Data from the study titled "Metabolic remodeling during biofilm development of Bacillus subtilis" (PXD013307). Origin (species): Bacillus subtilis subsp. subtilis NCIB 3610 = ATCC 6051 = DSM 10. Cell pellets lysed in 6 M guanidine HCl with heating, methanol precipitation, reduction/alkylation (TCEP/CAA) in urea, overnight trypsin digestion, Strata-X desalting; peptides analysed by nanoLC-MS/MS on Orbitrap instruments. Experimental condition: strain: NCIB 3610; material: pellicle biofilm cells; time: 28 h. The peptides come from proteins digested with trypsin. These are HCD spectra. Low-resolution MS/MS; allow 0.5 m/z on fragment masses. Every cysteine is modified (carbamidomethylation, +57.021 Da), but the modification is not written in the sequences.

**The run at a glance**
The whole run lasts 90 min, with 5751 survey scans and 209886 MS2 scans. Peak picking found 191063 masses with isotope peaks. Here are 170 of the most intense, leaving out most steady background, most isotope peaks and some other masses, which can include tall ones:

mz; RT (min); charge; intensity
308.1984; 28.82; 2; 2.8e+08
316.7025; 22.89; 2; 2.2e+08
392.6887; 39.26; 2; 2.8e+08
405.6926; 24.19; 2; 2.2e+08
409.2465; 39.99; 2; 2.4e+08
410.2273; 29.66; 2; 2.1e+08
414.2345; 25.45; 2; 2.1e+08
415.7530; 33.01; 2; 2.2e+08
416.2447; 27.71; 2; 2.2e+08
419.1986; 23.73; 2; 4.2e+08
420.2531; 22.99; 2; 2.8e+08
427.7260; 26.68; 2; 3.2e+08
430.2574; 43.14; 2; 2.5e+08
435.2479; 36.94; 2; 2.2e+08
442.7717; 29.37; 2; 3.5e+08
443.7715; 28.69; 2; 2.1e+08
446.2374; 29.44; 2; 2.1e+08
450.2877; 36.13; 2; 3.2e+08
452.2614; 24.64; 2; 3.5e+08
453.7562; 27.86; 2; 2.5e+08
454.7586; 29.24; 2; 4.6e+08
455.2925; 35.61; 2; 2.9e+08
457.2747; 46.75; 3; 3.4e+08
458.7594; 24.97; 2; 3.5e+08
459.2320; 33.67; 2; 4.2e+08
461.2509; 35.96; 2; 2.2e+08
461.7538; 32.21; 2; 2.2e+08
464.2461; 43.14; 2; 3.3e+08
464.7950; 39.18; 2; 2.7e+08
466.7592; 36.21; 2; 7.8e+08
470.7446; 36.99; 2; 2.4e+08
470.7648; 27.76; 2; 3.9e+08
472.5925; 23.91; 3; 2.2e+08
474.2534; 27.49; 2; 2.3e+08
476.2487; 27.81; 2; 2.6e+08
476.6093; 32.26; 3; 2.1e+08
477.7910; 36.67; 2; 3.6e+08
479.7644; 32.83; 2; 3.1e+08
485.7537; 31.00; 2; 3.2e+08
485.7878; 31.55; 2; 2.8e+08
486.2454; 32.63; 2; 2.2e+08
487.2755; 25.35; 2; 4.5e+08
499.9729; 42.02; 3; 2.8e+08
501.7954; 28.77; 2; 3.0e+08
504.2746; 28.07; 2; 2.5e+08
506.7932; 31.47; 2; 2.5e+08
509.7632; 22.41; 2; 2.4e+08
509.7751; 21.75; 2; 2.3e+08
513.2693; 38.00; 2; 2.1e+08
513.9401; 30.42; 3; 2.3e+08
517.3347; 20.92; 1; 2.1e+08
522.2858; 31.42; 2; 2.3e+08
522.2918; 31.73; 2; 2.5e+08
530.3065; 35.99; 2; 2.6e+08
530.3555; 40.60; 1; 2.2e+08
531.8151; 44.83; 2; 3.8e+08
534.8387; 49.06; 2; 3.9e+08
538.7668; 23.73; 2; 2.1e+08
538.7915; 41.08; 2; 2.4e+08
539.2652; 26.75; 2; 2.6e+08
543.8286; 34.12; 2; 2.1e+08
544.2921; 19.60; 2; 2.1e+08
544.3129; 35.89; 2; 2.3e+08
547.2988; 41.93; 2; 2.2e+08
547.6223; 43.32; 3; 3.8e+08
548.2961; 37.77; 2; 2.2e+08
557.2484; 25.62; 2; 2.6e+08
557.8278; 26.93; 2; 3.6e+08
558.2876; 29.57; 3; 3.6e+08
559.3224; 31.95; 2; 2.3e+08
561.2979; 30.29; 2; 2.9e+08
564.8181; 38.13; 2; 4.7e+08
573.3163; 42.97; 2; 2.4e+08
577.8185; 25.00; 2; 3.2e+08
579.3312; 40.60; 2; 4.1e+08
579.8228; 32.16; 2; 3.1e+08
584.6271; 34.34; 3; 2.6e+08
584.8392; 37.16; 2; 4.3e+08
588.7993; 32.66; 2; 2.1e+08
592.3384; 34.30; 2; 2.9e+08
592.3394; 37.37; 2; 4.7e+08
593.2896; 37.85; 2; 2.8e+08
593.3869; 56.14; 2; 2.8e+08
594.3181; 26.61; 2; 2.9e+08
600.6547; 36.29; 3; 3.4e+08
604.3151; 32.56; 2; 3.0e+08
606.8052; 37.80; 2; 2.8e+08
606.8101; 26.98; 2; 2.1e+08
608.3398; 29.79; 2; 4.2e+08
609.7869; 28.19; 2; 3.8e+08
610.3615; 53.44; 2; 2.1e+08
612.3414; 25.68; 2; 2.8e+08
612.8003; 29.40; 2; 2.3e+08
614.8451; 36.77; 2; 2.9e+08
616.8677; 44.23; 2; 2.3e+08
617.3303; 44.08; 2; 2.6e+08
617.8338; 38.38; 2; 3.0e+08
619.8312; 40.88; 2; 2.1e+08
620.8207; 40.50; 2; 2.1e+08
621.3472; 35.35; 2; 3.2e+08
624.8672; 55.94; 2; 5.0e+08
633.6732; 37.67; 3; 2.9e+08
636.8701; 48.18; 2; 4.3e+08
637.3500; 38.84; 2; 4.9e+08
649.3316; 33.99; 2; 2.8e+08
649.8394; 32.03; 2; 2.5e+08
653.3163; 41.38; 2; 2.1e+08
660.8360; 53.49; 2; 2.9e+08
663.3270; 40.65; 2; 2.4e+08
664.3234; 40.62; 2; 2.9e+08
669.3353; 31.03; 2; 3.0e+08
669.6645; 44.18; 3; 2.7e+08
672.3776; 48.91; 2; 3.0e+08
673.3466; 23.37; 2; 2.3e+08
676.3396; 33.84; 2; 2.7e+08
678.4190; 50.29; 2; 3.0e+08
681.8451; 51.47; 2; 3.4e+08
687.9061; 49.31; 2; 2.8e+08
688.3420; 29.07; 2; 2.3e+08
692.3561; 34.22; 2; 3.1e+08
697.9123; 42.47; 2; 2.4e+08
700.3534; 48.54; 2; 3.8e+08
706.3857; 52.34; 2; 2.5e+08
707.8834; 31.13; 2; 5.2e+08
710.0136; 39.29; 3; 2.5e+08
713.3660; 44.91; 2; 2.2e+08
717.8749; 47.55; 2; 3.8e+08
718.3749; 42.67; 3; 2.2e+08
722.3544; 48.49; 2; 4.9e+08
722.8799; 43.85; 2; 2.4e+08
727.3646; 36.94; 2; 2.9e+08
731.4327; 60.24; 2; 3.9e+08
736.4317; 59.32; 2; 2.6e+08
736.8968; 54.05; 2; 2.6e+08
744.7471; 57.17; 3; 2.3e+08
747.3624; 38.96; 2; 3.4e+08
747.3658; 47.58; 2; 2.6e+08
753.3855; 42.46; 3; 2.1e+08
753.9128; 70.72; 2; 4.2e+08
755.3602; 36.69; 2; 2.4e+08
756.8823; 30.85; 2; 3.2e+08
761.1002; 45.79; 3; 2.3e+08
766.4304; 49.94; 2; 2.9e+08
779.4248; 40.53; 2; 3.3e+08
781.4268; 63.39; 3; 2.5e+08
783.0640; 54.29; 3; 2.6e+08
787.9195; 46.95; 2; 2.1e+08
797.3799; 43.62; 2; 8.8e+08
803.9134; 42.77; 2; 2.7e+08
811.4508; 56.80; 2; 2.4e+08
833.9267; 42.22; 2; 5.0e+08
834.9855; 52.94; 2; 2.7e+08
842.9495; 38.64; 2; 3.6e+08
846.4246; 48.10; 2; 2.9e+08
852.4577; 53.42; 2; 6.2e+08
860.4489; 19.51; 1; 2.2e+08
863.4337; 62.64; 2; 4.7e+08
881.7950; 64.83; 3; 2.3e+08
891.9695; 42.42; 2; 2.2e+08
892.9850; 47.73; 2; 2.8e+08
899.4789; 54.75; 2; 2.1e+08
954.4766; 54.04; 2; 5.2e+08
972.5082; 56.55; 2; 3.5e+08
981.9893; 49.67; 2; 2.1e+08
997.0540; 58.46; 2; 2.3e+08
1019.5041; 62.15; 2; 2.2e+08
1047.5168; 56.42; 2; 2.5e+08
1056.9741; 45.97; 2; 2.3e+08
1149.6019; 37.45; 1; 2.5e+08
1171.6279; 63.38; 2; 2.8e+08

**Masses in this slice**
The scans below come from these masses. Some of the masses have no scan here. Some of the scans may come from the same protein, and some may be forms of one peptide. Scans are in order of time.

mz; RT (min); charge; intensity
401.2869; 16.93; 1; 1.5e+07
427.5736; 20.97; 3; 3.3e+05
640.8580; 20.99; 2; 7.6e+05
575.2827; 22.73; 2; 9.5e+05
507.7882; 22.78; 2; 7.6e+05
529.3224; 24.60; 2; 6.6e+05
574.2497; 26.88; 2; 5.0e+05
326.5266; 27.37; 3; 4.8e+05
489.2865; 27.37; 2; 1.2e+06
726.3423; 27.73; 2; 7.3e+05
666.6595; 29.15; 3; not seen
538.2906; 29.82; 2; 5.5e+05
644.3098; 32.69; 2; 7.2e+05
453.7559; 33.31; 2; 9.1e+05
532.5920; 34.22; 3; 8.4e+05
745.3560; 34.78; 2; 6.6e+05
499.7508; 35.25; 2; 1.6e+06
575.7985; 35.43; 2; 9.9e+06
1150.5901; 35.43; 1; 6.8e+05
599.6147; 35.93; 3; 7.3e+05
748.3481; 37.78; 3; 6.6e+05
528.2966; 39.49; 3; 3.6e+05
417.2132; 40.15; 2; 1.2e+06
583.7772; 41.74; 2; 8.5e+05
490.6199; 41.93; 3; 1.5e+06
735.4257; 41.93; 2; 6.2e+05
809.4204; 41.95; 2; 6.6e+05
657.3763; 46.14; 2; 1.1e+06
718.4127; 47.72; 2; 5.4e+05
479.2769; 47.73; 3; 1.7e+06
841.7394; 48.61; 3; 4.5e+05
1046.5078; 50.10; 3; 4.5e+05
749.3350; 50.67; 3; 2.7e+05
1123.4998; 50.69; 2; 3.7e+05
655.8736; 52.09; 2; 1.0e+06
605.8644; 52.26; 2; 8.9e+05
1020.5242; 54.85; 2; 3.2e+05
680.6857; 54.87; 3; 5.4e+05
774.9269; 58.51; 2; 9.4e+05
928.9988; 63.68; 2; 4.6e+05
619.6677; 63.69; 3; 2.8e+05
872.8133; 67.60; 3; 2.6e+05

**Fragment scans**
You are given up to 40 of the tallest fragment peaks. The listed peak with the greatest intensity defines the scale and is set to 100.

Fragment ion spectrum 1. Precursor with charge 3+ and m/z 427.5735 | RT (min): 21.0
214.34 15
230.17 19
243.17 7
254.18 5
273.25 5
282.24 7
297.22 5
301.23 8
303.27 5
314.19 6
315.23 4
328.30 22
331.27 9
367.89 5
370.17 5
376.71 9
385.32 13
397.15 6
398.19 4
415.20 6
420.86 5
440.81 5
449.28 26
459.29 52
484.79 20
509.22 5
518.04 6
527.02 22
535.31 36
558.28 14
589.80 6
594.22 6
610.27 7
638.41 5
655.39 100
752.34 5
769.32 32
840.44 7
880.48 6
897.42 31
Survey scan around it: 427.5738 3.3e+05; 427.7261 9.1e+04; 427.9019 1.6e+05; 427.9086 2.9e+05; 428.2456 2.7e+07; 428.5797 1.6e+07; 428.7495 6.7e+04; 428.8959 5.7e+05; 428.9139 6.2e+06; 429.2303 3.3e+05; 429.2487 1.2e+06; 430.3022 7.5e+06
Fragment assignments: 243.17 is b2 +KN; 880.48 is b7-H2O; 214.34 is b5^3 or y5^3; 385.32 is y6^2 or b6^2; 769.32 is y6 or b6
Putative IDs:
1. KNRLQEEHVK | probable
Protein: Dynamin-like protein A (dynA, P54159)

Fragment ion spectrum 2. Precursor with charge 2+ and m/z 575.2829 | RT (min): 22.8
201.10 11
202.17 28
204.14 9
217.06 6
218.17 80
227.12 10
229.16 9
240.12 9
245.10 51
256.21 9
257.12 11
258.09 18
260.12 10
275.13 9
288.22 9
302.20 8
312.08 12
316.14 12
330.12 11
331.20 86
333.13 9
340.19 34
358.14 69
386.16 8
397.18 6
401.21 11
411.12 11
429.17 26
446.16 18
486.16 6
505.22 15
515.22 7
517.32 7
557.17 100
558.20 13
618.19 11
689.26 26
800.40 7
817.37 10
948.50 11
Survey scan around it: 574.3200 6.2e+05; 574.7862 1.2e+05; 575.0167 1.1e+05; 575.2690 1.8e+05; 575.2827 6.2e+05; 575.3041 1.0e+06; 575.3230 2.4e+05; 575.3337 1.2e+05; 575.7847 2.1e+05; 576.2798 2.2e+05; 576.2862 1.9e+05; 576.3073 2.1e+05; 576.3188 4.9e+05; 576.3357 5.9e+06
Fragment assignments: 275.13 is y2 +QK; 505.22 is y4 +TE; 618.19 is y5 +L; 689.26 is y6 +A; 817.37 is y7 +Q; 948.50 is y8 +M; 202.17 is b2 +SN; 333.13 is b3 +M; 257.12 is y2-H2O; 258.09 is y2-NH3; 386.16 is y3-H2O; 800.40 is y7-NH3; 316.14 is b3-NH3; 515.22 is b5-NH3
Putative IDs:
1. SNMQALTEQK | secure
Protein: Dynamin-like protein A (dynA, P54159)

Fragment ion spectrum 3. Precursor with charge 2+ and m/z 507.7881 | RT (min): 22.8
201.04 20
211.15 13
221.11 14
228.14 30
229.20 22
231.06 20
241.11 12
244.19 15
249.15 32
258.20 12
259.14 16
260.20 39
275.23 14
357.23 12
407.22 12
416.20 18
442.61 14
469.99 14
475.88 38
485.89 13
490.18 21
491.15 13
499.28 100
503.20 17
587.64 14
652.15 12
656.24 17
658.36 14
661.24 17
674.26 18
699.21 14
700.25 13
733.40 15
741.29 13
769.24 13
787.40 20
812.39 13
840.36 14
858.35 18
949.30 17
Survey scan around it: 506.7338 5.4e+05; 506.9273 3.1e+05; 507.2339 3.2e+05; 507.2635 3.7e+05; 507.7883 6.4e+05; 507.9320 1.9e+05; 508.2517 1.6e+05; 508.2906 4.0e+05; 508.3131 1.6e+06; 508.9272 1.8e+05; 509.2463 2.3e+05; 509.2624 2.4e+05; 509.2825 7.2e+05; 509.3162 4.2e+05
Fragment assignments: 416.20 is y4; 658.36 is y6 +LE; 787.40 is y7 +E; 858.35 is y8 +A; 228.14 is b2 +RA; 357.23 is b3 +E; 656.24 is b6 +LEG; 769.24 is b7 +I; 840.36 is b8 +A; 741.29 is a7; 812.39 is a8
Putative IDs:
1. RAELEGIAR | secure
Protein: ATP-dependent helicase/deoxyribonuclease subunit B (addB, P23477)

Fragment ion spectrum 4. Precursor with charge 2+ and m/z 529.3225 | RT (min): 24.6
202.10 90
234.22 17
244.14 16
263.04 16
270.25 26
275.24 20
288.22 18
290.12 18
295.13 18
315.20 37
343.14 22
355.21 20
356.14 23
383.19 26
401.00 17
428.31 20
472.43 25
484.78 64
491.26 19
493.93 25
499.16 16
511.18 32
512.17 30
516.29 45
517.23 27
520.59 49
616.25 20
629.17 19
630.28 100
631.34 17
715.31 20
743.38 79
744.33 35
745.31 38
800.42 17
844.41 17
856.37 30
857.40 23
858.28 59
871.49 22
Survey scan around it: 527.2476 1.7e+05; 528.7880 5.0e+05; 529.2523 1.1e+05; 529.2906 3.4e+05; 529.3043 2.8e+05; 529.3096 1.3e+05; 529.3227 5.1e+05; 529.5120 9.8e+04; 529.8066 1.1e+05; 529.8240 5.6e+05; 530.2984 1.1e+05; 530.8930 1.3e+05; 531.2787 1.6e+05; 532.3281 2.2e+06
Fragment assignments: 275.24 is y2 +KK; 516.29 is y5 +AGL; 630.28 is y6 +N; 743.38 is y7 +I; 856.37 is y8 +I; 202.10 is b2 +SN; 315.20 is b3 +I; 428.31 is b4 or y4-NH3; 520.59 is precursor-H2O^2; 631.34 is y6 M+1; 744.33 is y7 M+1
Putative IDs:
1. SNIINAGLKK | secure
Protein: ATP-dependent helicase/deoxyribonuclease subunit B (addB, P23477)

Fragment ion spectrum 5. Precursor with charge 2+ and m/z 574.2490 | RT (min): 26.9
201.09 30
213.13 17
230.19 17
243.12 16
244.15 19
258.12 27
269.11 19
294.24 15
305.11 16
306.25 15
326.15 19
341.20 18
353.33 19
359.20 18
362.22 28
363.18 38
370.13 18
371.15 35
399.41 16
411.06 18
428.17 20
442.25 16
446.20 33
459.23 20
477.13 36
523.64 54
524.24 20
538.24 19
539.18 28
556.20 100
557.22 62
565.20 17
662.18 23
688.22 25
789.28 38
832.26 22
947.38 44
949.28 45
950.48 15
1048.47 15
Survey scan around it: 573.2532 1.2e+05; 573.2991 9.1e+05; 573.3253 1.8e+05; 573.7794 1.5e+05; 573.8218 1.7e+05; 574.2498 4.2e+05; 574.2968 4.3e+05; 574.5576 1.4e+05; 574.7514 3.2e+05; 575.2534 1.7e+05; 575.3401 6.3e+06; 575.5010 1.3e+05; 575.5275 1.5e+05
Fragment assignments: 294.24 is y2 +FK; 688.22 is y5 +YCA; 789.28 is y6 +T; 949.28 is y7 +C; 523.64 is y8^2 +P; 359.20 is b3 +TPC; 341.20 is b3-H2O; 442.25 is b4-H2O; 565.20 is precursor-H2O^2; 950.48 is y7 M+1
Putative IDs:
1. TPCTYCAFK | secure
Protein: ATP-dependent helicase/deoxyribonuclease subunit B (addB, P23477)

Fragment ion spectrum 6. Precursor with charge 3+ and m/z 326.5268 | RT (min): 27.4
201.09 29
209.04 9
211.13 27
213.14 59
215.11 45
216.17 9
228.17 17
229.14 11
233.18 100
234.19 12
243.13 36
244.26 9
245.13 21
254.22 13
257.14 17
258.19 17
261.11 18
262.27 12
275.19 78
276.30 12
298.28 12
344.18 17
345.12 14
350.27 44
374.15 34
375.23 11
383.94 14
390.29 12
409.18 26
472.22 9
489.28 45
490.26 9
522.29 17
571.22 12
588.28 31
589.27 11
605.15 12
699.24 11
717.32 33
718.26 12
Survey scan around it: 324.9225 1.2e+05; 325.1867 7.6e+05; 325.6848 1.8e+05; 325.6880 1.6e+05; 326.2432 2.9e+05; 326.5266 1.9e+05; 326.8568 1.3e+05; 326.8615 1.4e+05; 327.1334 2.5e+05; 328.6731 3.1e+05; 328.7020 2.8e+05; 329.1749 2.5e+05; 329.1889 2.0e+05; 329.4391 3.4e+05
Fragment assignments: 275.19 is y2 +KK; 374.15 is y3 +V; 588.28 is y5 +VD; 717.32 is y6 +E; 261.11 is b2 +FI; 390.29 is b3 +E; 257.14 is y2-H2O; 243.13 is b2-H2O; 233.18 is a2; 245.13 is y4^2 or b4^2; 489.28 is y4 or b4; 375.23 is y3 M+1; 589.27 is y5 M+1; 718.26 is y6 M+1
Putative IDs:
1. FIEVDVKK | probable
Protein: Dynamin-like protein A (dynA, P54159)

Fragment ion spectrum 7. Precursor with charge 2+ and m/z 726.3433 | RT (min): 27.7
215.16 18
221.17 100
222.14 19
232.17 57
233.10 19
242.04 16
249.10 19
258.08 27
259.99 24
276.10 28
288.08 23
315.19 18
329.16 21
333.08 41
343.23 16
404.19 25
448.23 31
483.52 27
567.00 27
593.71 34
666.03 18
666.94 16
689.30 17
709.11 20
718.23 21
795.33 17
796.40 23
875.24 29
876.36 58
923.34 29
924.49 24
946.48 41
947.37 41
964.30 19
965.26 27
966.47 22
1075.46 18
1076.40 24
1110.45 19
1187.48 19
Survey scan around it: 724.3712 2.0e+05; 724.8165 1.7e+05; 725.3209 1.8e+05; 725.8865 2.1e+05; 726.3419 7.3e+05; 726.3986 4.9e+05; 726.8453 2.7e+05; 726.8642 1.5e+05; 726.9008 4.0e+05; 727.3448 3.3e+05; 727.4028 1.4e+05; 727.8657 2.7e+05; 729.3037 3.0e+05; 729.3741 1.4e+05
Fragment assignments: 232.17 is y2 +GR; 448.23 is y4 +TD; 689.30 is y6 +QI; 875.24 is y8 +GE; 946.48 is y9 +A; 1075.46 is y10 +E; 249.10 is b2 +TF; 215.16 is y2-NH3; 329.16 is y3-H2O; 221.17 is a2
Putative IDs:
1. TFQEAGEQITDGR | secure
Protein: ATP-dependent helicase/deoxyribonuclease subunit B (addB, P23477)

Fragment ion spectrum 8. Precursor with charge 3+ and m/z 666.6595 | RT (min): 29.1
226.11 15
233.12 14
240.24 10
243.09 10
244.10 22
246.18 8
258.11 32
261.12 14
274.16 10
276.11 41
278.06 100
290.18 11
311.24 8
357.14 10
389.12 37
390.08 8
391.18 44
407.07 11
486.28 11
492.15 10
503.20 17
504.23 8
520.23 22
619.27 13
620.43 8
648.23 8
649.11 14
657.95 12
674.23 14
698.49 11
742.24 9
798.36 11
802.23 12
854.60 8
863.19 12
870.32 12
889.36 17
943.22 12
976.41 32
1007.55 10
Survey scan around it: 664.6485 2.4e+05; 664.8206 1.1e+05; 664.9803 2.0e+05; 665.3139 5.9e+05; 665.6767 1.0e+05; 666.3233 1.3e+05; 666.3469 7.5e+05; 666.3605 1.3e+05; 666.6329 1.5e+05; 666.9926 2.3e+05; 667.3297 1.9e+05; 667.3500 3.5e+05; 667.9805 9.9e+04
Fragment assignments: 742.24 is y6; 870.32 is y7 +Q; 1007.55 is y8 +H; 698.49 is y11^2 +FQL; 798.36 is y13^2 +TV; 863.19 is y14^2 +E; 943.22 is y15^2 +C; 274.16 is b2 +LC; 244.10 is y2-H2O; 486.28 is b4-H2O; 246.18 is a2
Putative IDs:
1. LCETVFQLHQSQHQSR | secure
Protein: Dynamin-like protein A (dynA, P54159)

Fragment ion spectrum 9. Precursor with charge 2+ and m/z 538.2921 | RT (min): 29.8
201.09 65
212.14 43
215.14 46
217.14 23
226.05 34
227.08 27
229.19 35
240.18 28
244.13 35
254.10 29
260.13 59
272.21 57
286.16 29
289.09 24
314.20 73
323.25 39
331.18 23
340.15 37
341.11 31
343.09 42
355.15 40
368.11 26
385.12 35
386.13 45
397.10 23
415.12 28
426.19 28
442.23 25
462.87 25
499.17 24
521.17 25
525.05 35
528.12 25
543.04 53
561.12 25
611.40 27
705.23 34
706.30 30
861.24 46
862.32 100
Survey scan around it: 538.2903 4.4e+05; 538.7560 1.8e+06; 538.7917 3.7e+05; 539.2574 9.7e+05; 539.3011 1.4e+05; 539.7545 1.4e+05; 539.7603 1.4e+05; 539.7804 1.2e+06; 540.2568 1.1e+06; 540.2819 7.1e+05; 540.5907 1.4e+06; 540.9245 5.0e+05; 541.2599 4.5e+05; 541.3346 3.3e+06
Fragment assignments: 289.09 is y3 +GGR; 705.23 is y7; 861.24 is y9 +GV; 215.14 is b2 +TI; 272.21 is b3 +G; 254.10 is b3-H2O; 244.13 is a3
Putative IDs:
1. TIGVELSSGGR | probable
Protein: ATP-dependent helicase/deoxyribonuclease subunit B (addB, P23477)

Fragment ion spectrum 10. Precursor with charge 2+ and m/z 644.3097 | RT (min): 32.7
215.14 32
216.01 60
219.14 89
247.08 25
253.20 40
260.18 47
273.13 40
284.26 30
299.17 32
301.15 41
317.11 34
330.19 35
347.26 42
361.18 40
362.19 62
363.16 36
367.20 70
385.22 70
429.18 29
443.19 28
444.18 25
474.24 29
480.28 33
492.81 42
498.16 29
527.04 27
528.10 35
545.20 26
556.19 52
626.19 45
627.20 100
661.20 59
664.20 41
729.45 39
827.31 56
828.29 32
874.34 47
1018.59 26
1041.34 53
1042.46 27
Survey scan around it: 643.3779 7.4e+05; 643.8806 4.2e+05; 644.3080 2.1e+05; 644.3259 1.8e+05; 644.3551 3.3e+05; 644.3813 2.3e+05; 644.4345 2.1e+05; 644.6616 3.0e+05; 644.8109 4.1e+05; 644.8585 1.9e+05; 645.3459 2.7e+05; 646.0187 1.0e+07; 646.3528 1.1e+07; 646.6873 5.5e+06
Fragment assignments: 664.20 is y6; 827.31 is y7 +Y; 1041.34 is y9 +DV; 247.08 is b2 +VF; 362.19 is b3 +D; 474.24 is y4-H2O; 545.20 is y5-H2O; 443.19 is b4-H2O; 219.14 is a2; 828.29 is y7 M+1; 1042.46 is y9 M+1
Putative IDs:
1. VFDVYTAESEK | secure
Protein: Dynamin-like protein A (dynA, P54159)

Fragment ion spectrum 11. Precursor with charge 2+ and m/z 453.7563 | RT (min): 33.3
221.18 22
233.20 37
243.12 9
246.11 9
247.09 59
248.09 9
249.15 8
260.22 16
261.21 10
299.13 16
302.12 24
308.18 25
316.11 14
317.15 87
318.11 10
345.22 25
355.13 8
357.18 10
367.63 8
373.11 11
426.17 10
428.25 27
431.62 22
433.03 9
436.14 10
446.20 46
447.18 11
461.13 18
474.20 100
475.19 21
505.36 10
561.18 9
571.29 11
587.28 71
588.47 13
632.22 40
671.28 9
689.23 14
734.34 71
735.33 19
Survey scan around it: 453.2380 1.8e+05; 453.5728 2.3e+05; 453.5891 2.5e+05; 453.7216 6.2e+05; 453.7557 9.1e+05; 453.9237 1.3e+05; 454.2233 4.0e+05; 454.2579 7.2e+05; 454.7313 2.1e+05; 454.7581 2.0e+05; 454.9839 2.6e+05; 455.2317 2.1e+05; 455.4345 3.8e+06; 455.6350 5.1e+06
Fragment assignments: 345.22 is y3 +AVR; 474.20 is y4 +E; 587.28 is y5 +I; 734.34 is y6 +F; 367.63 is y6^2; 433.03 is b4; 302.12 is b3-H2O; 475.19 is y4 M+1; 588.47 is y5 M+1; 735.33 is y6 M+1
Putative IDs:
1. ATFIEAVR | secure
Protein: Dynamin-like protein A (dynA, P54159)

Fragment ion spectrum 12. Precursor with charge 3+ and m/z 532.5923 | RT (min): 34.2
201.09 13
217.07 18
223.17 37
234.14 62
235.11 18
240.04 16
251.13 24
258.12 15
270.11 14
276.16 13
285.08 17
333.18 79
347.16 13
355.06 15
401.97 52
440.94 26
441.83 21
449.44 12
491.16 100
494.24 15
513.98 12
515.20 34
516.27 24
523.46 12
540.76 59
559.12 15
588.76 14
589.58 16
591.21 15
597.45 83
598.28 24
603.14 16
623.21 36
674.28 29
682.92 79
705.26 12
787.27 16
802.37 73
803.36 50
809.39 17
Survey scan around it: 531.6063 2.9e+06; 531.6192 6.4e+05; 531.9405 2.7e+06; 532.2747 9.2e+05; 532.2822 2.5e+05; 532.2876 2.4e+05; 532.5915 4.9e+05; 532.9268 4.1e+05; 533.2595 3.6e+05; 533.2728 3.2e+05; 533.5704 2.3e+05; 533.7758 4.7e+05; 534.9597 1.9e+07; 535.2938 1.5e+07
Fragment assignments: 559.12 is y4; 674.28 is y5 +D; 787.27 is y6 +L; 449.44 is y10^3; 251.13 is b2 +HI; 494.24 is b4 +NE; 623.21 is b5 +E; 809.39 is b6 +W; 258.12 is y2-NH3; 347.16 is b3-H2O; 223.17 is a2
Putative IDs:
1. HINEEWLDHFQK | probable
Protein: Dynamin-like protein A (dynA, P54159)

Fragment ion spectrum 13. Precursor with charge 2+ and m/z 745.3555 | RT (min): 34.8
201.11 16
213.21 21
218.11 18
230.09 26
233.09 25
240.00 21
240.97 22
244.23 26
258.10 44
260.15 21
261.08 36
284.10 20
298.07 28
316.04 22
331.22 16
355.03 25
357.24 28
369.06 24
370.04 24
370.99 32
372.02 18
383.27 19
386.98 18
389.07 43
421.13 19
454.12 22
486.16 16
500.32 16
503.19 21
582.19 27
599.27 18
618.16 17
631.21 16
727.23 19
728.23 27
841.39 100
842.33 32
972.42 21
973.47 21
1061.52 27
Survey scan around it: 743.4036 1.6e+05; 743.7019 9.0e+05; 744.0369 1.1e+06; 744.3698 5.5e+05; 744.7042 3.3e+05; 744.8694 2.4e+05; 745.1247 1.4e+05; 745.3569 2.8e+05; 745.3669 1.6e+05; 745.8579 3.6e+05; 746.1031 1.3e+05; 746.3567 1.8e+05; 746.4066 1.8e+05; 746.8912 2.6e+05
Fragment assignments: 260.15 is y2 +IK; 503.19 is y4 +DQ; 841.39 is y7 +PLQ; 421.13 is y7^2; 972.42 is y8 +M; 261.08 is b2 +ME; 389.07 is b3 +Q; 486.16 is y4-NH3; 370.99 is b3-H2O; 728.23 is b6-H2O; 233.09 is a2; 631.21 is y5 or b5-H2O; 842.33 is y7 M+1
Putative IDs:
1. MEQEMPLQDQIK | secure
Protein: Dynamin-like protein A (dynA, P54159)

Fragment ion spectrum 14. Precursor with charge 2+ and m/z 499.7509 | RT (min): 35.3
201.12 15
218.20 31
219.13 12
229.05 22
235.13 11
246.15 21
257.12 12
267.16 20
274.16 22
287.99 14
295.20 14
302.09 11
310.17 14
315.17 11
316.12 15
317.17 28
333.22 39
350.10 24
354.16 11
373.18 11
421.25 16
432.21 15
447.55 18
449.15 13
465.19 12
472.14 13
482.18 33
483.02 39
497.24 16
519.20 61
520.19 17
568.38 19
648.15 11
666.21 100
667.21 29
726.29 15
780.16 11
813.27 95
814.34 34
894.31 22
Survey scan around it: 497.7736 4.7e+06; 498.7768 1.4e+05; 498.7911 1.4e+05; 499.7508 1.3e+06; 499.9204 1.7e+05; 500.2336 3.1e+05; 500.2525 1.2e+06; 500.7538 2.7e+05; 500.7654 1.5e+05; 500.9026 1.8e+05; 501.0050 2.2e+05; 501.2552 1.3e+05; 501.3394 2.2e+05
Fragment assignments: 218.20 is y2 +AK; 317.17 is y3 +V; 432.21 is y4 +D; 519.20 is y5 +S; 666.21 is y6 +F; 813.27 is y7 +F; 333.22 is b3 +NAF; 201.12 is y2-NH3; 315.17 is b3-H2O; 316.12 is b3-NH3; 520.19 is y5 M+1; 667.21 is y6 M+1; 814.34 is y7 M+1
Putative IDs:
1. NAFFSDVAK | secure
Protein: Dynamin-like protein A (dynA, P54159)

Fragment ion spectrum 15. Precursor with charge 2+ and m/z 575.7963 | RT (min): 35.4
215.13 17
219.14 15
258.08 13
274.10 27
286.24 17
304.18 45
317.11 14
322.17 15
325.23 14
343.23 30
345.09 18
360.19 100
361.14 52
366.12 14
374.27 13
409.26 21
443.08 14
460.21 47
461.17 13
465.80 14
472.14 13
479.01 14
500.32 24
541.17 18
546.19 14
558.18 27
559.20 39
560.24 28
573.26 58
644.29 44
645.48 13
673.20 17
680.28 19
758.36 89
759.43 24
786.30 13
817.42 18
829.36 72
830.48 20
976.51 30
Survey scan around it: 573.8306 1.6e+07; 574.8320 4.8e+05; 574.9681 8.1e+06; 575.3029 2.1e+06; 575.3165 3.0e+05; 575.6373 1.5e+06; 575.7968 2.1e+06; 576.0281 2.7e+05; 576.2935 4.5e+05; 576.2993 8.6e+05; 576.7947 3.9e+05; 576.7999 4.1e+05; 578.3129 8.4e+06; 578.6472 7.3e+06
Fragment assignments: 304.18 is y2 +ER; 460.21 is y4 +VG; 573.26 is y5 +L; 644.29 is y6 +A; 758.36 is y7 +N; 829.36 is y8 +A; 976.51 is y9 +F; 322.17 is b3 +SSF; 343.23 is y3-H2O; 673.20 is b7-H2O; 461.17 is y4 M+1; 645.48 is y6 M+1; 759.43 is y7 M+1; 830.48 is y8 M+1
Putative IDs:
1. SSFANALVGER | secure
Protein: Dynamin-like protein A (dynA, P54159)

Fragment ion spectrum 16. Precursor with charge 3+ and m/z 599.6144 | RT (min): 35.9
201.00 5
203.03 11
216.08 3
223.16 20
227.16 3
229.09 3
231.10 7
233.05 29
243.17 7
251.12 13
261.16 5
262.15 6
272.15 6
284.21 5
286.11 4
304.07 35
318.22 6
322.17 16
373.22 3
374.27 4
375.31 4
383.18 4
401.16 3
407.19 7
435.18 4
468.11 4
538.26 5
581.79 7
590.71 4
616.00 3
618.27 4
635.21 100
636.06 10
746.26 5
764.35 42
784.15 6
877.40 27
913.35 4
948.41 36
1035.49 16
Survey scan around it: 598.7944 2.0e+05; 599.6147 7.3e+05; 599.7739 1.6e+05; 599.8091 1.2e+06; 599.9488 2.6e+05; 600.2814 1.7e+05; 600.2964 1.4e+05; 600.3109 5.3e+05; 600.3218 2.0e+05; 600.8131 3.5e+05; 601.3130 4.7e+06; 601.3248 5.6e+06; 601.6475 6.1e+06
Fragment assignments: 590.71 is y9^2; 784.15 is y13^2; 231.10 is b2 +TE; 203.03 is a2
Putative IDs:
1. TEAEADWHMIDTLHK | uncertain
Protein: Dynamin-like protein A (dynA, P54159), if the peptide is right

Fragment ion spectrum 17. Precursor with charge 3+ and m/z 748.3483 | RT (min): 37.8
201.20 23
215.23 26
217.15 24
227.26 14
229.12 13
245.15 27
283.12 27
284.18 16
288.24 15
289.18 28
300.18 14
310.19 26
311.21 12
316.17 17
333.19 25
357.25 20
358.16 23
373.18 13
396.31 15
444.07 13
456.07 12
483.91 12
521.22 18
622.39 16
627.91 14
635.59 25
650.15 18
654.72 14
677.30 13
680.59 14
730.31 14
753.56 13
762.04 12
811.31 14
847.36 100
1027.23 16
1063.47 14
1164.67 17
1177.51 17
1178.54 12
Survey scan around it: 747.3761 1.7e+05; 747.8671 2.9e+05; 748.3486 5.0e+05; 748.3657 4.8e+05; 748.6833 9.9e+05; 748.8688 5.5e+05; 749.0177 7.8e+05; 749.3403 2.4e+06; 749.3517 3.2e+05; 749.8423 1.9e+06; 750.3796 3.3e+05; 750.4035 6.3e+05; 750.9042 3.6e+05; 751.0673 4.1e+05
Fragment assignments: 357.25 is y3 +PLK; 1177.51 is y9; 811.31 is y13^2; 622.39 is b5; 1178.54 is y9 M+1
Putative IDs:
1. SVCQFDESLEENEYRPLK | uncertain
Protein: ATP-dependent helicase/deoxyribonuclease subunit B (addB, P23477), if the peptide is right

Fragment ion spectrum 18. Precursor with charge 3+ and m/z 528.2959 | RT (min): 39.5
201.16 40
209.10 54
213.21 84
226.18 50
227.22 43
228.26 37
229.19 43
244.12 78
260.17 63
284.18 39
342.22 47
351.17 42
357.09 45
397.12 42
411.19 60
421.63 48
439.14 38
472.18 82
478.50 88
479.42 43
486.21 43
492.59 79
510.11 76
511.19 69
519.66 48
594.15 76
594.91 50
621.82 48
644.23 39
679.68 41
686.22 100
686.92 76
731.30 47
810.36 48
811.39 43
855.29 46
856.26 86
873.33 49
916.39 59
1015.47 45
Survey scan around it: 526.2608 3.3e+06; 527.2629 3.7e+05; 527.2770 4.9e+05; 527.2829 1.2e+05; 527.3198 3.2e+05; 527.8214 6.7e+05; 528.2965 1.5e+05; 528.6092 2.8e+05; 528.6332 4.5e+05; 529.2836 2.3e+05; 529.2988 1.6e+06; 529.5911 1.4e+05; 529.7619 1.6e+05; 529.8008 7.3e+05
Fragment assignments: 260.17 is y2 +LK; 1015.47 is y8; 621.82 is y10^2 +LL; 342.22 is b3 +ARN
Putative IDs:
1. ARNLLKEHTEMLK | probable
Protein: a variant or close relative of Dynamin-like protein A (dynA, P54159)

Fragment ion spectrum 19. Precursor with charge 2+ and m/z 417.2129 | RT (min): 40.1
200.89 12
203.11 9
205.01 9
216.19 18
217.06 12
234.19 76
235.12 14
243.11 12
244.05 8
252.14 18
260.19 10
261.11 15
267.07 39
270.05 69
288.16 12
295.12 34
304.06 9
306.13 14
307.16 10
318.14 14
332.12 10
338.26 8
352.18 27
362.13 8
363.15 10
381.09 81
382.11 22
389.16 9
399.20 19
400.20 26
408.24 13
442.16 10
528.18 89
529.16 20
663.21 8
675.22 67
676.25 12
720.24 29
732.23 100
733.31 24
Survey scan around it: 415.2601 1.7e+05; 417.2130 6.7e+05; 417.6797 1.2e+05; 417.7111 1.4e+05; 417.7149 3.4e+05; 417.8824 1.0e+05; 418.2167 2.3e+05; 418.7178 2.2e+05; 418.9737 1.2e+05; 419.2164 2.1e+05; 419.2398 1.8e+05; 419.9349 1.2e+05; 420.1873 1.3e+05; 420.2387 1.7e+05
Fragment assignments: 234.19 is y2 +SK; 381.09 is y3 +F; 528.18 is y4 +F; 675.22 is y5 +F; 338.26 is y5^2; 732.23 is y6 +G; 306.13 is b3 +TGF; 363.15 is y3-H2O; 408.24 is precursor-H2O^2; 382.11 is y3 M+1; 529.16 is y4 M+1; 676.25 is y5 M+1; 733.31 is y6 M+1
Putative IDs:
1. TGFFFSK | secure
Protein: Dynamin-like protein A (dynA, P54159)

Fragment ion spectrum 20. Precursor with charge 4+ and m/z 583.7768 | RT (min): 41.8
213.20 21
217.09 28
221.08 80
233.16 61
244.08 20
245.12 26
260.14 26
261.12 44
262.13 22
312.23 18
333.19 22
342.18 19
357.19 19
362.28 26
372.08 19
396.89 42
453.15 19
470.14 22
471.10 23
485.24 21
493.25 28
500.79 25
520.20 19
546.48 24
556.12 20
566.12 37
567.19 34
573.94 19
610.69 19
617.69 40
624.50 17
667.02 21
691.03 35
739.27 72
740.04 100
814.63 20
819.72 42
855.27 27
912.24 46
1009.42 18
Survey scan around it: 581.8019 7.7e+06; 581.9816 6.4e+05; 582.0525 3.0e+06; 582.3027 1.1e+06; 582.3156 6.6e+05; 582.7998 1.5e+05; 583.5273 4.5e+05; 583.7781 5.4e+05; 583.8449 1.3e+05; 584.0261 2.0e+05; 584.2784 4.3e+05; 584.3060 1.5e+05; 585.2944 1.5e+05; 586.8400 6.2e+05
Fragment assignments: 260.14 is y2 +LK; 1009.42 is y9; 573.94 is y10^2 +H; 617.69 is y11^2 +S; 691.03 is y12^2 +F; 739.27 is y13^2 +P; 819.72 is y14^2 +C; 855.27 is y15^2 +A; 912.24 is y16^2 +N; 261.12 is b2 +ME; 362.28 is b3 +T; 814.63 is b14^2; 233.16 is a2; 493.25 is y4-NH3 or y13^3
Putative IDs:
1. METFNACPFSHFASHGLHLK selected as M+1 | probable
2. METFN(deam)ACPFSHFASHGLHLK | outside chance
Protein: ATP-dependent helicase/deoxyribonuclease subunit B (addB, P23477)

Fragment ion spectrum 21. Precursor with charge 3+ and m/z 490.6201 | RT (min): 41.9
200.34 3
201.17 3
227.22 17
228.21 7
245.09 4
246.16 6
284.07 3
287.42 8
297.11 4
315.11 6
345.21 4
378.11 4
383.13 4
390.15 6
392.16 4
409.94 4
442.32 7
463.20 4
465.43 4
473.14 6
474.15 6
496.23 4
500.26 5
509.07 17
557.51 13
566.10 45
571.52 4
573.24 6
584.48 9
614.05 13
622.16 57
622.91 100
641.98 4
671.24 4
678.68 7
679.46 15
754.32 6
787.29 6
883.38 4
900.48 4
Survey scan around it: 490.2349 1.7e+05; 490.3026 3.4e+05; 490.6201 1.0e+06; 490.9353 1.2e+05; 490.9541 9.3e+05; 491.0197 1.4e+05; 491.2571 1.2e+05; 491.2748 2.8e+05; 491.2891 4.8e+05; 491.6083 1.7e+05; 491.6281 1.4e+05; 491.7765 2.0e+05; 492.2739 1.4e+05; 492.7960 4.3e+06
Fragment assignments: 573.24 is y4; 287.42 is y4^2; 465.43 is y7^2 +IQD; 509.07 is y8^2 +S; 566.10 is y9^2 +N; 622.16 is y10^2 +I; 227.22 is b2 +LI
Putative IDs:
1. LIINSIQDELRR | secure
Protein: ATP-dependent helicase/deoxyribonuclease subunit B (addB, P23477)

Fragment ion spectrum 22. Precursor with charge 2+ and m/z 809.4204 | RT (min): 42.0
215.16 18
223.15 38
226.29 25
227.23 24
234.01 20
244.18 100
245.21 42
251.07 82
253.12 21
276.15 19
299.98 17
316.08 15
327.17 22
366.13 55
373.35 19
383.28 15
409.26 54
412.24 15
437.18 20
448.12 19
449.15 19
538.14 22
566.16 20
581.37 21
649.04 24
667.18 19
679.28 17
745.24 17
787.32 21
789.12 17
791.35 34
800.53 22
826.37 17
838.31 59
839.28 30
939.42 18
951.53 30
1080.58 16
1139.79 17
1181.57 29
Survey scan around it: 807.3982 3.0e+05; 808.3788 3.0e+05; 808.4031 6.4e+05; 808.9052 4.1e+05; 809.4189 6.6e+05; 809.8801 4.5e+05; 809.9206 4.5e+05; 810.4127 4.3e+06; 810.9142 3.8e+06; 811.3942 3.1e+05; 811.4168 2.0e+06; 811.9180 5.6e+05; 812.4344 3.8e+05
Fragment assignments: 276.15 is y2 +EK; 826.37 is y6; 939.42 is y7 +L; 251.07 is b2 +LH; 366.13 is b3 +D; 566.16 is b5 +LS; 679.28 is b6 +I; 223.15 is a2; 538.14 is a5; 800.53 is precursor-H2O^2
Putative IDs:
1. LHDLSILYQQMEK | secure
Protein: ATP-dependent helicase/deoxyribonuclease subunit B (addB, P23477)

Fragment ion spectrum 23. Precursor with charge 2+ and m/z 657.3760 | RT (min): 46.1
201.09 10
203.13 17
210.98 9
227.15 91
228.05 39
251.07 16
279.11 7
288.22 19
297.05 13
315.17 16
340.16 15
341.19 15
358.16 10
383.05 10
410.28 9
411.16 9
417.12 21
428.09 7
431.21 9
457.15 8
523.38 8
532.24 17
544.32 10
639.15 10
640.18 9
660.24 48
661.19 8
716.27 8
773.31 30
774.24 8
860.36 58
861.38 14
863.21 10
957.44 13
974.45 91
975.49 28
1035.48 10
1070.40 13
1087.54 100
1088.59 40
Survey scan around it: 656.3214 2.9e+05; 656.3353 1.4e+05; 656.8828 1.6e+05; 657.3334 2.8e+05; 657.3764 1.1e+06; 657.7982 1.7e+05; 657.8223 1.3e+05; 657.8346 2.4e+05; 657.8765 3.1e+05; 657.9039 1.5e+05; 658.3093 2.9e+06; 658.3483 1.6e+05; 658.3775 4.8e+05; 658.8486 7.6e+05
Compared with scan 21, this peptide measures about 156.10 Da lighter. Recurring here: that scan's b2. Shifted by that mass, divided by the ion's charge: that scan's y4 to 417.12 (y3 here), y8^2 to 431.21 (y7^2 here), y10^2 to 544.32 (y9^2 here).
Fragment assignments: 288.22 is y2 +LR; 417.12 is y3 +E; 532.24 is y4 +D; 660.24 is y5 +Q; 773.31 is y6 +I; 860.36 is y7 +S; 431.21 is y7^2; 974.45 is y8 +N; 1087.54 is y9 +I; 544.32 is y9^2; 227.15 is b2 +LI; 340.16 is b3 +I; 957.44 is y8-NH3; 661.19 is y5 M+1; 774.24 is y6 M+1; 861.38 is y7 M+1; 975.49 is y8 M+1; 1088.59 is y9 M+1
Putative IDs:
1. LIINSIQDELR | secure
Protein: ATP-dependent helicase/deoxyribonuclease subunit B (addB, P23477)

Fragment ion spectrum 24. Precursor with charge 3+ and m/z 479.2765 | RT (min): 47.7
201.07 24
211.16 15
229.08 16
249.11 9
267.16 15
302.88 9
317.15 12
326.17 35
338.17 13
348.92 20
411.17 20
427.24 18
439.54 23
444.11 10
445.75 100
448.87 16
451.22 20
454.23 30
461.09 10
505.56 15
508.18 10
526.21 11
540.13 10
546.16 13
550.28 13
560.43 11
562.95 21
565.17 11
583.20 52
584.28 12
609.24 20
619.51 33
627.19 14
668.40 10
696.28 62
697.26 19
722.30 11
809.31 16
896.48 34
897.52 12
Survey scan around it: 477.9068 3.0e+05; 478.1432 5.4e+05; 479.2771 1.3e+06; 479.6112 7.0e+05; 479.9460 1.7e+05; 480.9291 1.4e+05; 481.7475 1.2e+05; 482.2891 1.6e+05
Fragment assignments: 317.15 is y3 +AVK; 454.23 is y4 +H; 583.20 is y5 +E; 696.28 is y6 +I; 348.92 is y6^2; 809.31 is y7 +I; 896.48 is y8 +S; 448.87 is y8^2; 505.56 is y9^2 +I; 562.95 is y10^2 +D; 619.51 is y11^2 +L; 445.75 is y12^3 +P; 540.13 is b5; 627.19 is b6 +S; 560.43 is b10^2; 229.08 is y2-NH3; 565.17 is y5-H2O; 609.24 is b6-H2O; 722.30 is b7-H2O; 427.24 is b4 or b8^2; 584.28 is y5 M+1; 697.26 is y6 M+1; 897.52 is y8 M+1
Putative IDs:
1. TPLDISIIEHAVK | secure
Protein: Dynamin-like protein A (dynA, P54159)

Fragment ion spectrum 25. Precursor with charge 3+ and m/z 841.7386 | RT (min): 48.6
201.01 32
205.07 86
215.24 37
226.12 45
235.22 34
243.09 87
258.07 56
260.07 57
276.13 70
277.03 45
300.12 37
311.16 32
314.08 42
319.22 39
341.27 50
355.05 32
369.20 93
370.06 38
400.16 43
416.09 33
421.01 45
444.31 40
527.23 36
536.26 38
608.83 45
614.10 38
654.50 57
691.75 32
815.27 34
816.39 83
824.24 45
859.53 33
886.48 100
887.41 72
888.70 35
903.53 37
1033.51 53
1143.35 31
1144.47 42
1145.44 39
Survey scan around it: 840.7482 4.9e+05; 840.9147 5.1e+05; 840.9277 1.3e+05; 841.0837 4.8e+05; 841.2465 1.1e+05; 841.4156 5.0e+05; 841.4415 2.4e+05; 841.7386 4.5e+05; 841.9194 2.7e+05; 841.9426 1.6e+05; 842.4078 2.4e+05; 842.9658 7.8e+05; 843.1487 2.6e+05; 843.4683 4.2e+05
Fragment assignments: 416.09 is y4; 1033.51 is y9; 691.75 is y12^2 +PDH; 201.01 is b2 +EA; 314.08 is b3 +L; 341.27 is y3-H2O
Putative IDs:
1. EALYFTSVTEPDHPFNQMGALR | uncertain
Protein: Dynamin-like protein A (dynA, P54159), if the peptide is right

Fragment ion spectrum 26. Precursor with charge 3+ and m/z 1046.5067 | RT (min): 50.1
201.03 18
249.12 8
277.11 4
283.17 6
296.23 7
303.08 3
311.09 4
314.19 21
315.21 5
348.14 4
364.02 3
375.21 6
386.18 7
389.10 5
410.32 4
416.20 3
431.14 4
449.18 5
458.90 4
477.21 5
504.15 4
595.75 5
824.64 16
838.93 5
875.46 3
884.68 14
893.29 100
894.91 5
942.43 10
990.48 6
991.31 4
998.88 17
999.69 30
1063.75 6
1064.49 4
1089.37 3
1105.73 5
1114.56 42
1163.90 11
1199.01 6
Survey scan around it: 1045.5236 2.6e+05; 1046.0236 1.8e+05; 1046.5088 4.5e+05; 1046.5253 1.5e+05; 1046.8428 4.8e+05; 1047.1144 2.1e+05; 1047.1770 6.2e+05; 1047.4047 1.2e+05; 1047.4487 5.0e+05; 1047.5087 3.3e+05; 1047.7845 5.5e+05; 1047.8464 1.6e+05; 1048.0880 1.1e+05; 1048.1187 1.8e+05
Fragment assignments: 375.21 is y3 +LSR; 504.15 is y4 +E; 824.64 is y14^2; 893.29 is y15^2 +H; 595.75 is y15^3; 998.88 is y17^2 +PD; 1063.75 is y18^2 +E; 1163.90 is y20^2 +VT; 838.93 is y22^3 +TS; 942.43 is y24^3 +YF; 201.03 is b2 +EA; 314.19 is b3 +L; 477.21 is b4 +Y; 296.23 is b3-H2O; 449.18 is a4
Putative IDs:
1. EALYFTSVTEPDHPFNQMGALREELSR | probable
Protein: Dynamin-like protein A (dynA, P54159)

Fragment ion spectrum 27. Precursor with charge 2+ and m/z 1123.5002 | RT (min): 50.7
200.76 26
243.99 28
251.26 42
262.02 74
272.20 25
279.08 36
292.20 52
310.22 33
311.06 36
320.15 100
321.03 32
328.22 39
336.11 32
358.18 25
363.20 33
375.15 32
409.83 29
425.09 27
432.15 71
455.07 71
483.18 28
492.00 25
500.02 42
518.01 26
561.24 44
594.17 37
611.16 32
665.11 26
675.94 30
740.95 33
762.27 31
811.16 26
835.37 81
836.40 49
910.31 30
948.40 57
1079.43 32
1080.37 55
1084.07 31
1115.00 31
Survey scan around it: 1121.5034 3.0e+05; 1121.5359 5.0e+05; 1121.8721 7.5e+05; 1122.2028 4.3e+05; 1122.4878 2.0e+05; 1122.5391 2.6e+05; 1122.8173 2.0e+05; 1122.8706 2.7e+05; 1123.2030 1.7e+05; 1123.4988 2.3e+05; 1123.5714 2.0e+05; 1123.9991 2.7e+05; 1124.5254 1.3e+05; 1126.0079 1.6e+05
Fragment assignments: 262.02 is y2 +SR; 375.15 is y3 +I; 432.15 is y4 +G; 561.24 is y5 +E; 835.37 is y7 +CN; 948.40 is y8 +L; 1079.43 is y9 +M; 320.15 is b3 +FGD; 483.18 is b4 +Y; 611.16 is b5 +Q; 243.99 is y2-H2O; 358.18 is y3-NH3; 594.17 is b5-NH3; 665.11 is b6-NH3; 292.20 is a3; 836.40 is y7 M+1
Putative IDs:
1. FGDYQAQVEEMLCNEGISR | secure
Protein: Dynamin-like protein A (dynA, P54159)

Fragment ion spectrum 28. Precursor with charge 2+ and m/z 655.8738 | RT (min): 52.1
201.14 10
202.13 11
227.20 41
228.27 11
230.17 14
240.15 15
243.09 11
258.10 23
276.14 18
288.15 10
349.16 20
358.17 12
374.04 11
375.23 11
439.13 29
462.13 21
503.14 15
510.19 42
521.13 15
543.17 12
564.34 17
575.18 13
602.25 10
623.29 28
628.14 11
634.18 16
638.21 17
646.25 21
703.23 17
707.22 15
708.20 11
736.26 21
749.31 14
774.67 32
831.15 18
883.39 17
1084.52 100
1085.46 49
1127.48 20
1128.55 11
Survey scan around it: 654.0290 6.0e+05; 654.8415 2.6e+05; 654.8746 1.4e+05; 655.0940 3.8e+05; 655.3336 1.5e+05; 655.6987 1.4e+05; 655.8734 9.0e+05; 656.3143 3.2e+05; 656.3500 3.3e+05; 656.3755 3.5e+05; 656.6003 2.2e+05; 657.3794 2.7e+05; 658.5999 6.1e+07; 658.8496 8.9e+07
Fragment assignments: 276.14 is y2 +EK; 439.13 is y3 +Y; 510.19 is y4 +A; 623.29 is y5 +L; 736.26 is y6 +L; 883.39 is y7 +F; 1084.52 is y9 +SN; 227.20 is b2 +LI; 575.18 is b5 +SNF; 258.10 is y2-H2O; 1085.46 is y9 M+1
Putative IDs:
1. LISNFLLAYEK | secure
Protein: Dynamin-like protein A (dynA, P54159)

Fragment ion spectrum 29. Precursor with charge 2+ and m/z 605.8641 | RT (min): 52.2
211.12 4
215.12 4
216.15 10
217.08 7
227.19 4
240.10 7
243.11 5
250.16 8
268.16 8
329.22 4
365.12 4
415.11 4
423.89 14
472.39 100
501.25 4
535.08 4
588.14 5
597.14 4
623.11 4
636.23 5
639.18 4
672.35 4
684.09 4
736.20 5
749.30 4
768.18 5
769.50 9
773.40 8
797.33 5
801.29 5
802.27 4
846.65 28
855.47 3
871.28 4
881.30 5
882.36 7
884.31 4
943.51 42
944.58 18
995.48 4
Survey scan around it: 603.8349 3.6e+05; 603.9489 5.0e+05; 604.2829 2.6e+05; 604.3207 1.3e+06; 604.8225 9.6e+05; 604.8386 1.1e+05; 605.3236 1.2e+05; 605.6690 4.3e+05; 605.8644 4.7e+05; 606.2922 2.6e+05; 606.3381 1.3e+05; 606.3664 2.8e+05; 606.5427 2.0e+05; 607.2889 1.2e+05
Fragment assignments: 636.23 is y5; 749.30 is y6 +L; 846.65 is y7 +P; 423.89 is y7^2; 943.51 is y8 +P; 472.39 is y8^2; 268.16 is b3 +GPL; 365.12 is b4 +P; 243.11 is y2-NH3; 250.16 is b3-H2O; 240.10 is a3; 944.58 is y8 M+1
Putative IDs:
1. GPLPPLTFQLK | secure
Protein: ATP-dependent helicase/deoxyribonuclease subunit B (addB, P23477)

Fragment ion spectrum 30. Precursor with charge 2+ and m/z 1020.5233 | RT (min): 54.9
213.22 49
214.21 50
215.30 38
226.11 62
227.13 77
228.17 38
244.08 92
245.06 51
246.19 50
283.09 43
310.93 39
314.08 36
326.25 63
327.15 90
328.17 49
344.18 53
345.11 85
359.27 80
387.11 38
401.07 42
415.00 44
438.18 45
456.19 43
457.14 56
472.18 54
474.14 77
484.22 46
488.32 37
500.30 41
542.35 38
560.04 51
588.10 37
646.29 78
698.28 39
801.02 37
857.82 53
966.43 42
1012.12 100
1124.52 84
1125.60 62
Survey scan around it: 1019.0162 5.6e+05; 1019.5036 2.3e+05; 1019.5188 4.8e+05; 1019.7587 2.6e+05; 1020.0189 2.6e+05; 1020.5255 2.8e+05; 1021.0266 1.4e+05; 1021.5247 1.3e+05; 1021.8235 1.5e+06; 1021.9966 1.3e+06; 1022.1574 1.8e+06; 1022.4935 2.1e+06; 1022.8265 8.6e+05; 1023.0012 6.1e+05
Fragment assignments: 359.27 is y3 +LVK; 488.32 is y4 +E; 646.29 is y6 +SA; 1124.52 is y10; 244.08 is b2 +DK; 345.11 is b3 +T; 474.14 is b4 +E; 226.11 is b2-H2O; 327.15 is b3-H2O; 456.19 is b4-H2O; 457.14 is b4-NH3; 698.28 is b6-H2O; 1125.60 is y10 M+1
Putative IDs:
1. DKTELETVTDYVSAELVK | probable
Protein: Dynamin-like protein A (dynA, P54159)

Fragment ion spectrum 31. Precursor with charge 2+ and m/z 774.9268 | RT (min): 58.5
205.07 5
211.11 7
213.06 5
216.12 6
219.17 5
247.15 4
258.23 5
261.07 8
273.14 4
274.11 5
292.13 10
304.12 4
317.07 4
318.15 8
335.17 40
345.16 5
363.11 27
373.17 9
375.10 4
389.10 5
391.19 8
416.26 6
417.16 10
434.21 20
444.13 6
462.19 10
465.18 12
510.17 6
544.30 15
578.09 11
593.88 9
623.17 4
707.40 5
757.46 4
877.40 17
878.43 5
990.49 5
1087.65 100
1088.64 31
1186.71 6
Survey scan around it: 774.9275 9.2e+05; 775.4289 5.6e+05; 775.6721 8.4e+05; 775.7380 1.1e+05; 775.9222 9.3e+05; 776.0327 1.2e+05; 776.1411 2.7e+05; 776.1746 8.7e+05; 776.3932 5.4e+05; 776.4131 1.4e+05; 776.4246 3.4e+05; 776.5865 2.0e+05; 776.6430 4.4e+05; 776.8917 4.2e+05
Fragment assignments: 261.07 is y3 +GGK; 465.18 is y5 +GF; 578.09 is y6 +L; 707.40 is y7 +E; 877.40 is y9 +GL; 990.49 is y10 +I; 1087.65 is y11 +P; 544.30 is y11^2; 1186.71 is y12 +V; 593.88 is y12^2; 216.12 is b3 +ASG; 363.11 is b4 +F; 462.19 is b5 +V; 391.19 is y4-NH3; 345.16 is b4-H2O; 444.13 is b5-H2O; 335.17 is a4; 434.21 is a5; 878.43 is y9 M+1; 1088.64 is y11 M+1
Putative IDs:
1. ASGFVPIGLELGFGGK | secure
Protein: ATP-dependent helicase/deoxyribonuclease subunit B (addB, P23477)

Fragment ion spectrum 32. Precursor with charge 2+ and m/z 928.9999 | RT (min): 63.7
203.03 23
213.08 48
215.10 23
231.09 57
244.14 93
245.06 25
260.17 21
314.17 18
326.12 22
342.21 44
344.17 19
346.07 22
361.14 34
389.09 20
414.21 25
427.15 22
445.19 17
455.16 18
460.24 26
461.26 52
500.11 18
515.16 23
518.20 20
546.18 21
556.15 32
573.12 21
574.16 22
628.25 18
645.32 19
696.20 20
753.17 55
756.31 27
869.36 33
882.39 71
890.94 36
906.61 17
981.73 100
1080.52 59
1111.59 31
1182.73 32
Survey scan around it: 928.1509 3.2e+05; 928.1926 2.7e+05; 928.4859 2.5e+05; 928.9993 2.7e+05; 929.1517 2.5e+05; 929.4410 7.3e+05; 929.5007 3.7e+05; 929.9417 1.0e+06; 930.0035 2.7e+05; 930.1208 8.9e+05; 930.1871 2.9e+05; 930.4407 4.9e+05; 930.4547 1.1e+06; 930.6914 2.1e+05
Fragment assignments: 244.14 is y2 +PK; 414.21 is y4 +GI; 515.16 is y5 +T; 628.25 is y6 +L; 756.31 is y7 +Q; 869.36 is y8 +L; 1111.59 is y10 +EI; 1182.73 is y11 +A; 231.09 is b2 +TE; 346.07 is b3 +D; 461.26 is b4 +D; 574.16 is b5 +L; 213.08 is b2-H2O; 556.15 is b5-H2O; 203.03 is a2; 546.18 is a5
Putative IDs:
1. TEDDLTAEILQLTGIPK | uncertain
2. TEDDITAEILQLTGIPK | uncertain
Protein: Dynamin-like protein A (dynA, P54159)

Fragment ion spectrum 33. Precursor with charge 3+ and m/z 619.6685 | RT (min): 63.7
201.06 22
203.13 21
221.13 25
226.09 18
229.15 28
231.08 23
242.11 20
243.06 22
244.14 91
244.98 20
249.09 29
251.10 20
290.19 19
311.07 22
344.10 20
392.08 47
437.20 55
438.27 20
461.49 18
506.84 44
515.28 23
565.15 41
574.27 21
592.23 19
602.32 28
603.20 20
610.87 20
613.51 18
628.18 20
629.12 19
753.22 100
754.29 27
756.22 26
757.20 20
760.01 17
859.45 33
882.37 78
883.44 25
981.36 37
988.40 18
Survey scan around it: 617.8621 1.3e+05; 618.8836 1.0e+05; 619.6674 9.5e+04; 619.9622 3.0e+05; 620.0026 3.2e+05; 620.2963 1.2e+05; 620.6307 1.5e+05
Fragment assignments: 244.14 is y2 +PK; 515.28 is y5 +TGI; 592.23 is y11^2; 231.08 is b2 +TE; 574.27 is b5 +DDL; 988.40 is b9; 226.09 is y2-H2O; 203.13 is a2
Putative IDs:
1. TEDDLTAEILQLTGIPK | uncertain
2. TEDDITAEILQLTGIPK | uncertain
Protein: Dynamin-like protein A (dynA, P54159)

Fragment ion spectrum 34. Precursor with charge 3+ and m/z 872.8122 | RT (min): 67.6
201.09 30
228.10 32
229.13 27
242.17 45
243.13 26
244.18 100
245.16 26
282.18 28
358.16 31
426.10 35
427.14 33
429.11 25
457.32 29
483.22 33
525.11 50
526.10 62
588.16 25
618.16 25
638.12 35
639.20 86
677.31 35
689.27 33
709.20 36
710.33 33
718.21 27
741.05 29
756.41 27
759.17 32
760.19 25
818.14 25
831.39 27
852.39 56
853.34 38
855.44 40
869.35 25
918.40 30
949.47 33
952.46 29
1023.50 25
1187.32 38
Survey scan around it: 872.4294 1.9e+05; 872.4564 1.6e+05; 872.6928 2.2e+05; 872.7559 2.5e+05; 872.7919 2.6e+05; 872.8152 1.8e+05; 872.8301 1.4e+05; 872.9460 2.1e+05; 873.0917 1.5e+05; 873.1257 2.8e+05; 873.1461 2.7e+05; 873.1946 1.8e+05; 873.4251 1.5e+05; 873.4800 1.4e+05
Fragment assignments: 244.18 is y2 +PK; 756.41 is y7; 869.35 is y8 +L; 718.21 is b13^2; 818.14 is b15^2 +AE; 1187.32 is b22^2; 457.32 is a5
Putative IDs:
1. TANVVFKTEDDLTAEILQLTGIPK | probable
Protein: Dynamin-like protein A (dynA, P54159)

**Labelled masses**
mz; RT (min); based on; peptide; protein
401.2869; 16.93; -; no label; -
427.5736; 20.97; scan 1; KNRLQEEHVK; dynA
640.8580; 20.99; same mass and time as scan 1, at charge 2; KNRLQEEHVK; dynA
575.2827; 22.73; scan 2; SNMQALTEQK; dynA
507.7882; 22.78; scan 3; RAELEGIAR; addB
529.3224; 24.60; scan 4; SNIINAGLKK; addB
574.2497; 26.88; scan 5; TPCTYCAFK; addB
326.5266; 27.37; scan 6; FIEVDVKK; dynA
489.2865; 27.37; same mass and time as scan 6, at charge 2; FIEVDVKK; dynA
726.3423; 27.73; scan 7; TFQEAGEQITDGR; addB
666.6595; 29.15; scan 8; LCETVFQLHQSQHQSR; dynA
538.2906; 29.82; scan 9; TIGVELSSGGR; addB
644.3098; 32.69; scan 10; VFDVYTAESEK; dynA
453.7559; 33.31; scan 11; ATFIEAVR; dynA
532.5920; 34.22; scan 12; HINEEWLDHFQK; dynA
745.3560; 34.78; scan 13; MEQEMPLQDQIK; dynA
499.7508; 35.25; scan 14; NAFFSDVAK; dynA
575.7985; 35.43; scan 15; SSFANALVGER; dynA
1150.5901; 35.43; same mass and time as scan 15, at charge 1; SSFANALVGER; dynA
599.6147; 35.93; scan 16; TEAEADWHMIDTLHK (uncertain); dynA, if the peptide is right
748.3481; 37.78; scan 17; SVCQFDESLEENEYRPLK (uncertain); addB, if the peptide is right
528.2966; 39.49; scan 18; ARNLLKEHTEMLK; a variant or close relative of dynA
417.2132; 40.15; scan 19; TGFFFSK; dynA
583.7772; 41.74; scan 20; METFNACPFSHFASHGLHLK selected as M+1; addB
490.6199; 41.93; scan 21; LIINSIQDELRR; addB
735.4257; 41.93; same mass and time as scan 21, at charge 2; LIINSIQDELRR; addB
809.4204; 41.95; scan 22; LHDLSILYQQMEK; addB
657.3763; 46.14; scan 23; LIINSIQDELR; addB
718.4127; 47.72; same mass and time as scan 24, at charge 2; TPLDISIIEHAVK; dynA
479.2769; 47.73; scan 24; TPLDISIIEHAVK; dynA
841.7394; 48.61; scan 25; EALYFTSVTEPDHPFNQMGALR (uncertain); dynA, if the peptide is right
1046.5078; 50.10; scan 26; EALYFTSVTEPDHPFNQMGALREELSR; dynA
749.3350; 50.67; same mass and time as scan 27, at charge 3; FGDYQAQVEEMLCNEGISR; dynA
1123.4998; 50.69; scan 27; FGDYQAQVEEMLCNEGISR; dynA
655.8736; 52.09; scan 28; LISNFLLAYEK; dynA
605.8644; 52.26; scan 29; GPLPPLTFQLK; addB
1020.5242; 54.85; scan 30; DKTELETVTDYVSAELVK; dynA
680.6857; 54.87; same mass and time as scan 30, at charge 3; DKTELETVTDYVSAELVK; dynA
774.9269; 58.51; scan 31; ASGFVPIGLELGFGGK; addB
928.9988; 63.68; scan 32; TEDDLTAEILQLTGIPK (I or L uncertain); dynA
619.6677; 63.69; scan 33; TEDDLTAEILQLTGIPK (I or L uncertain); dynA
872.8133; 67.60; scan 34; TANVVFKTEDDLTAEILQLTGIPK; dynA

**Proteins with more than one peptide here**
- Scans 1, 2, 6, 8, 10, 11, 12, 13, 14, 15, 18, 19, 24, 26, 27, 28, 30, 32, 33 and 34: 19 peptides of Dynamin-like protein A (dynA, P54159) or of its close relatives. Scans 16 and 25 may belong here too.
- Scans 3, 4, 5, 7, 9, 20, 21, 22, 23, 29 and 31: 11 peptides of ATP-dependent helicase/deoxyribonuclease subunit B (addB, P23477). These scans cover residues 17-28, 162-174, 321-329, 634-644, 795-814, 906-932, 1060-1069, 1095-1107 and 1119-1127 of its 1166 residues. Scan 17 may belong here too.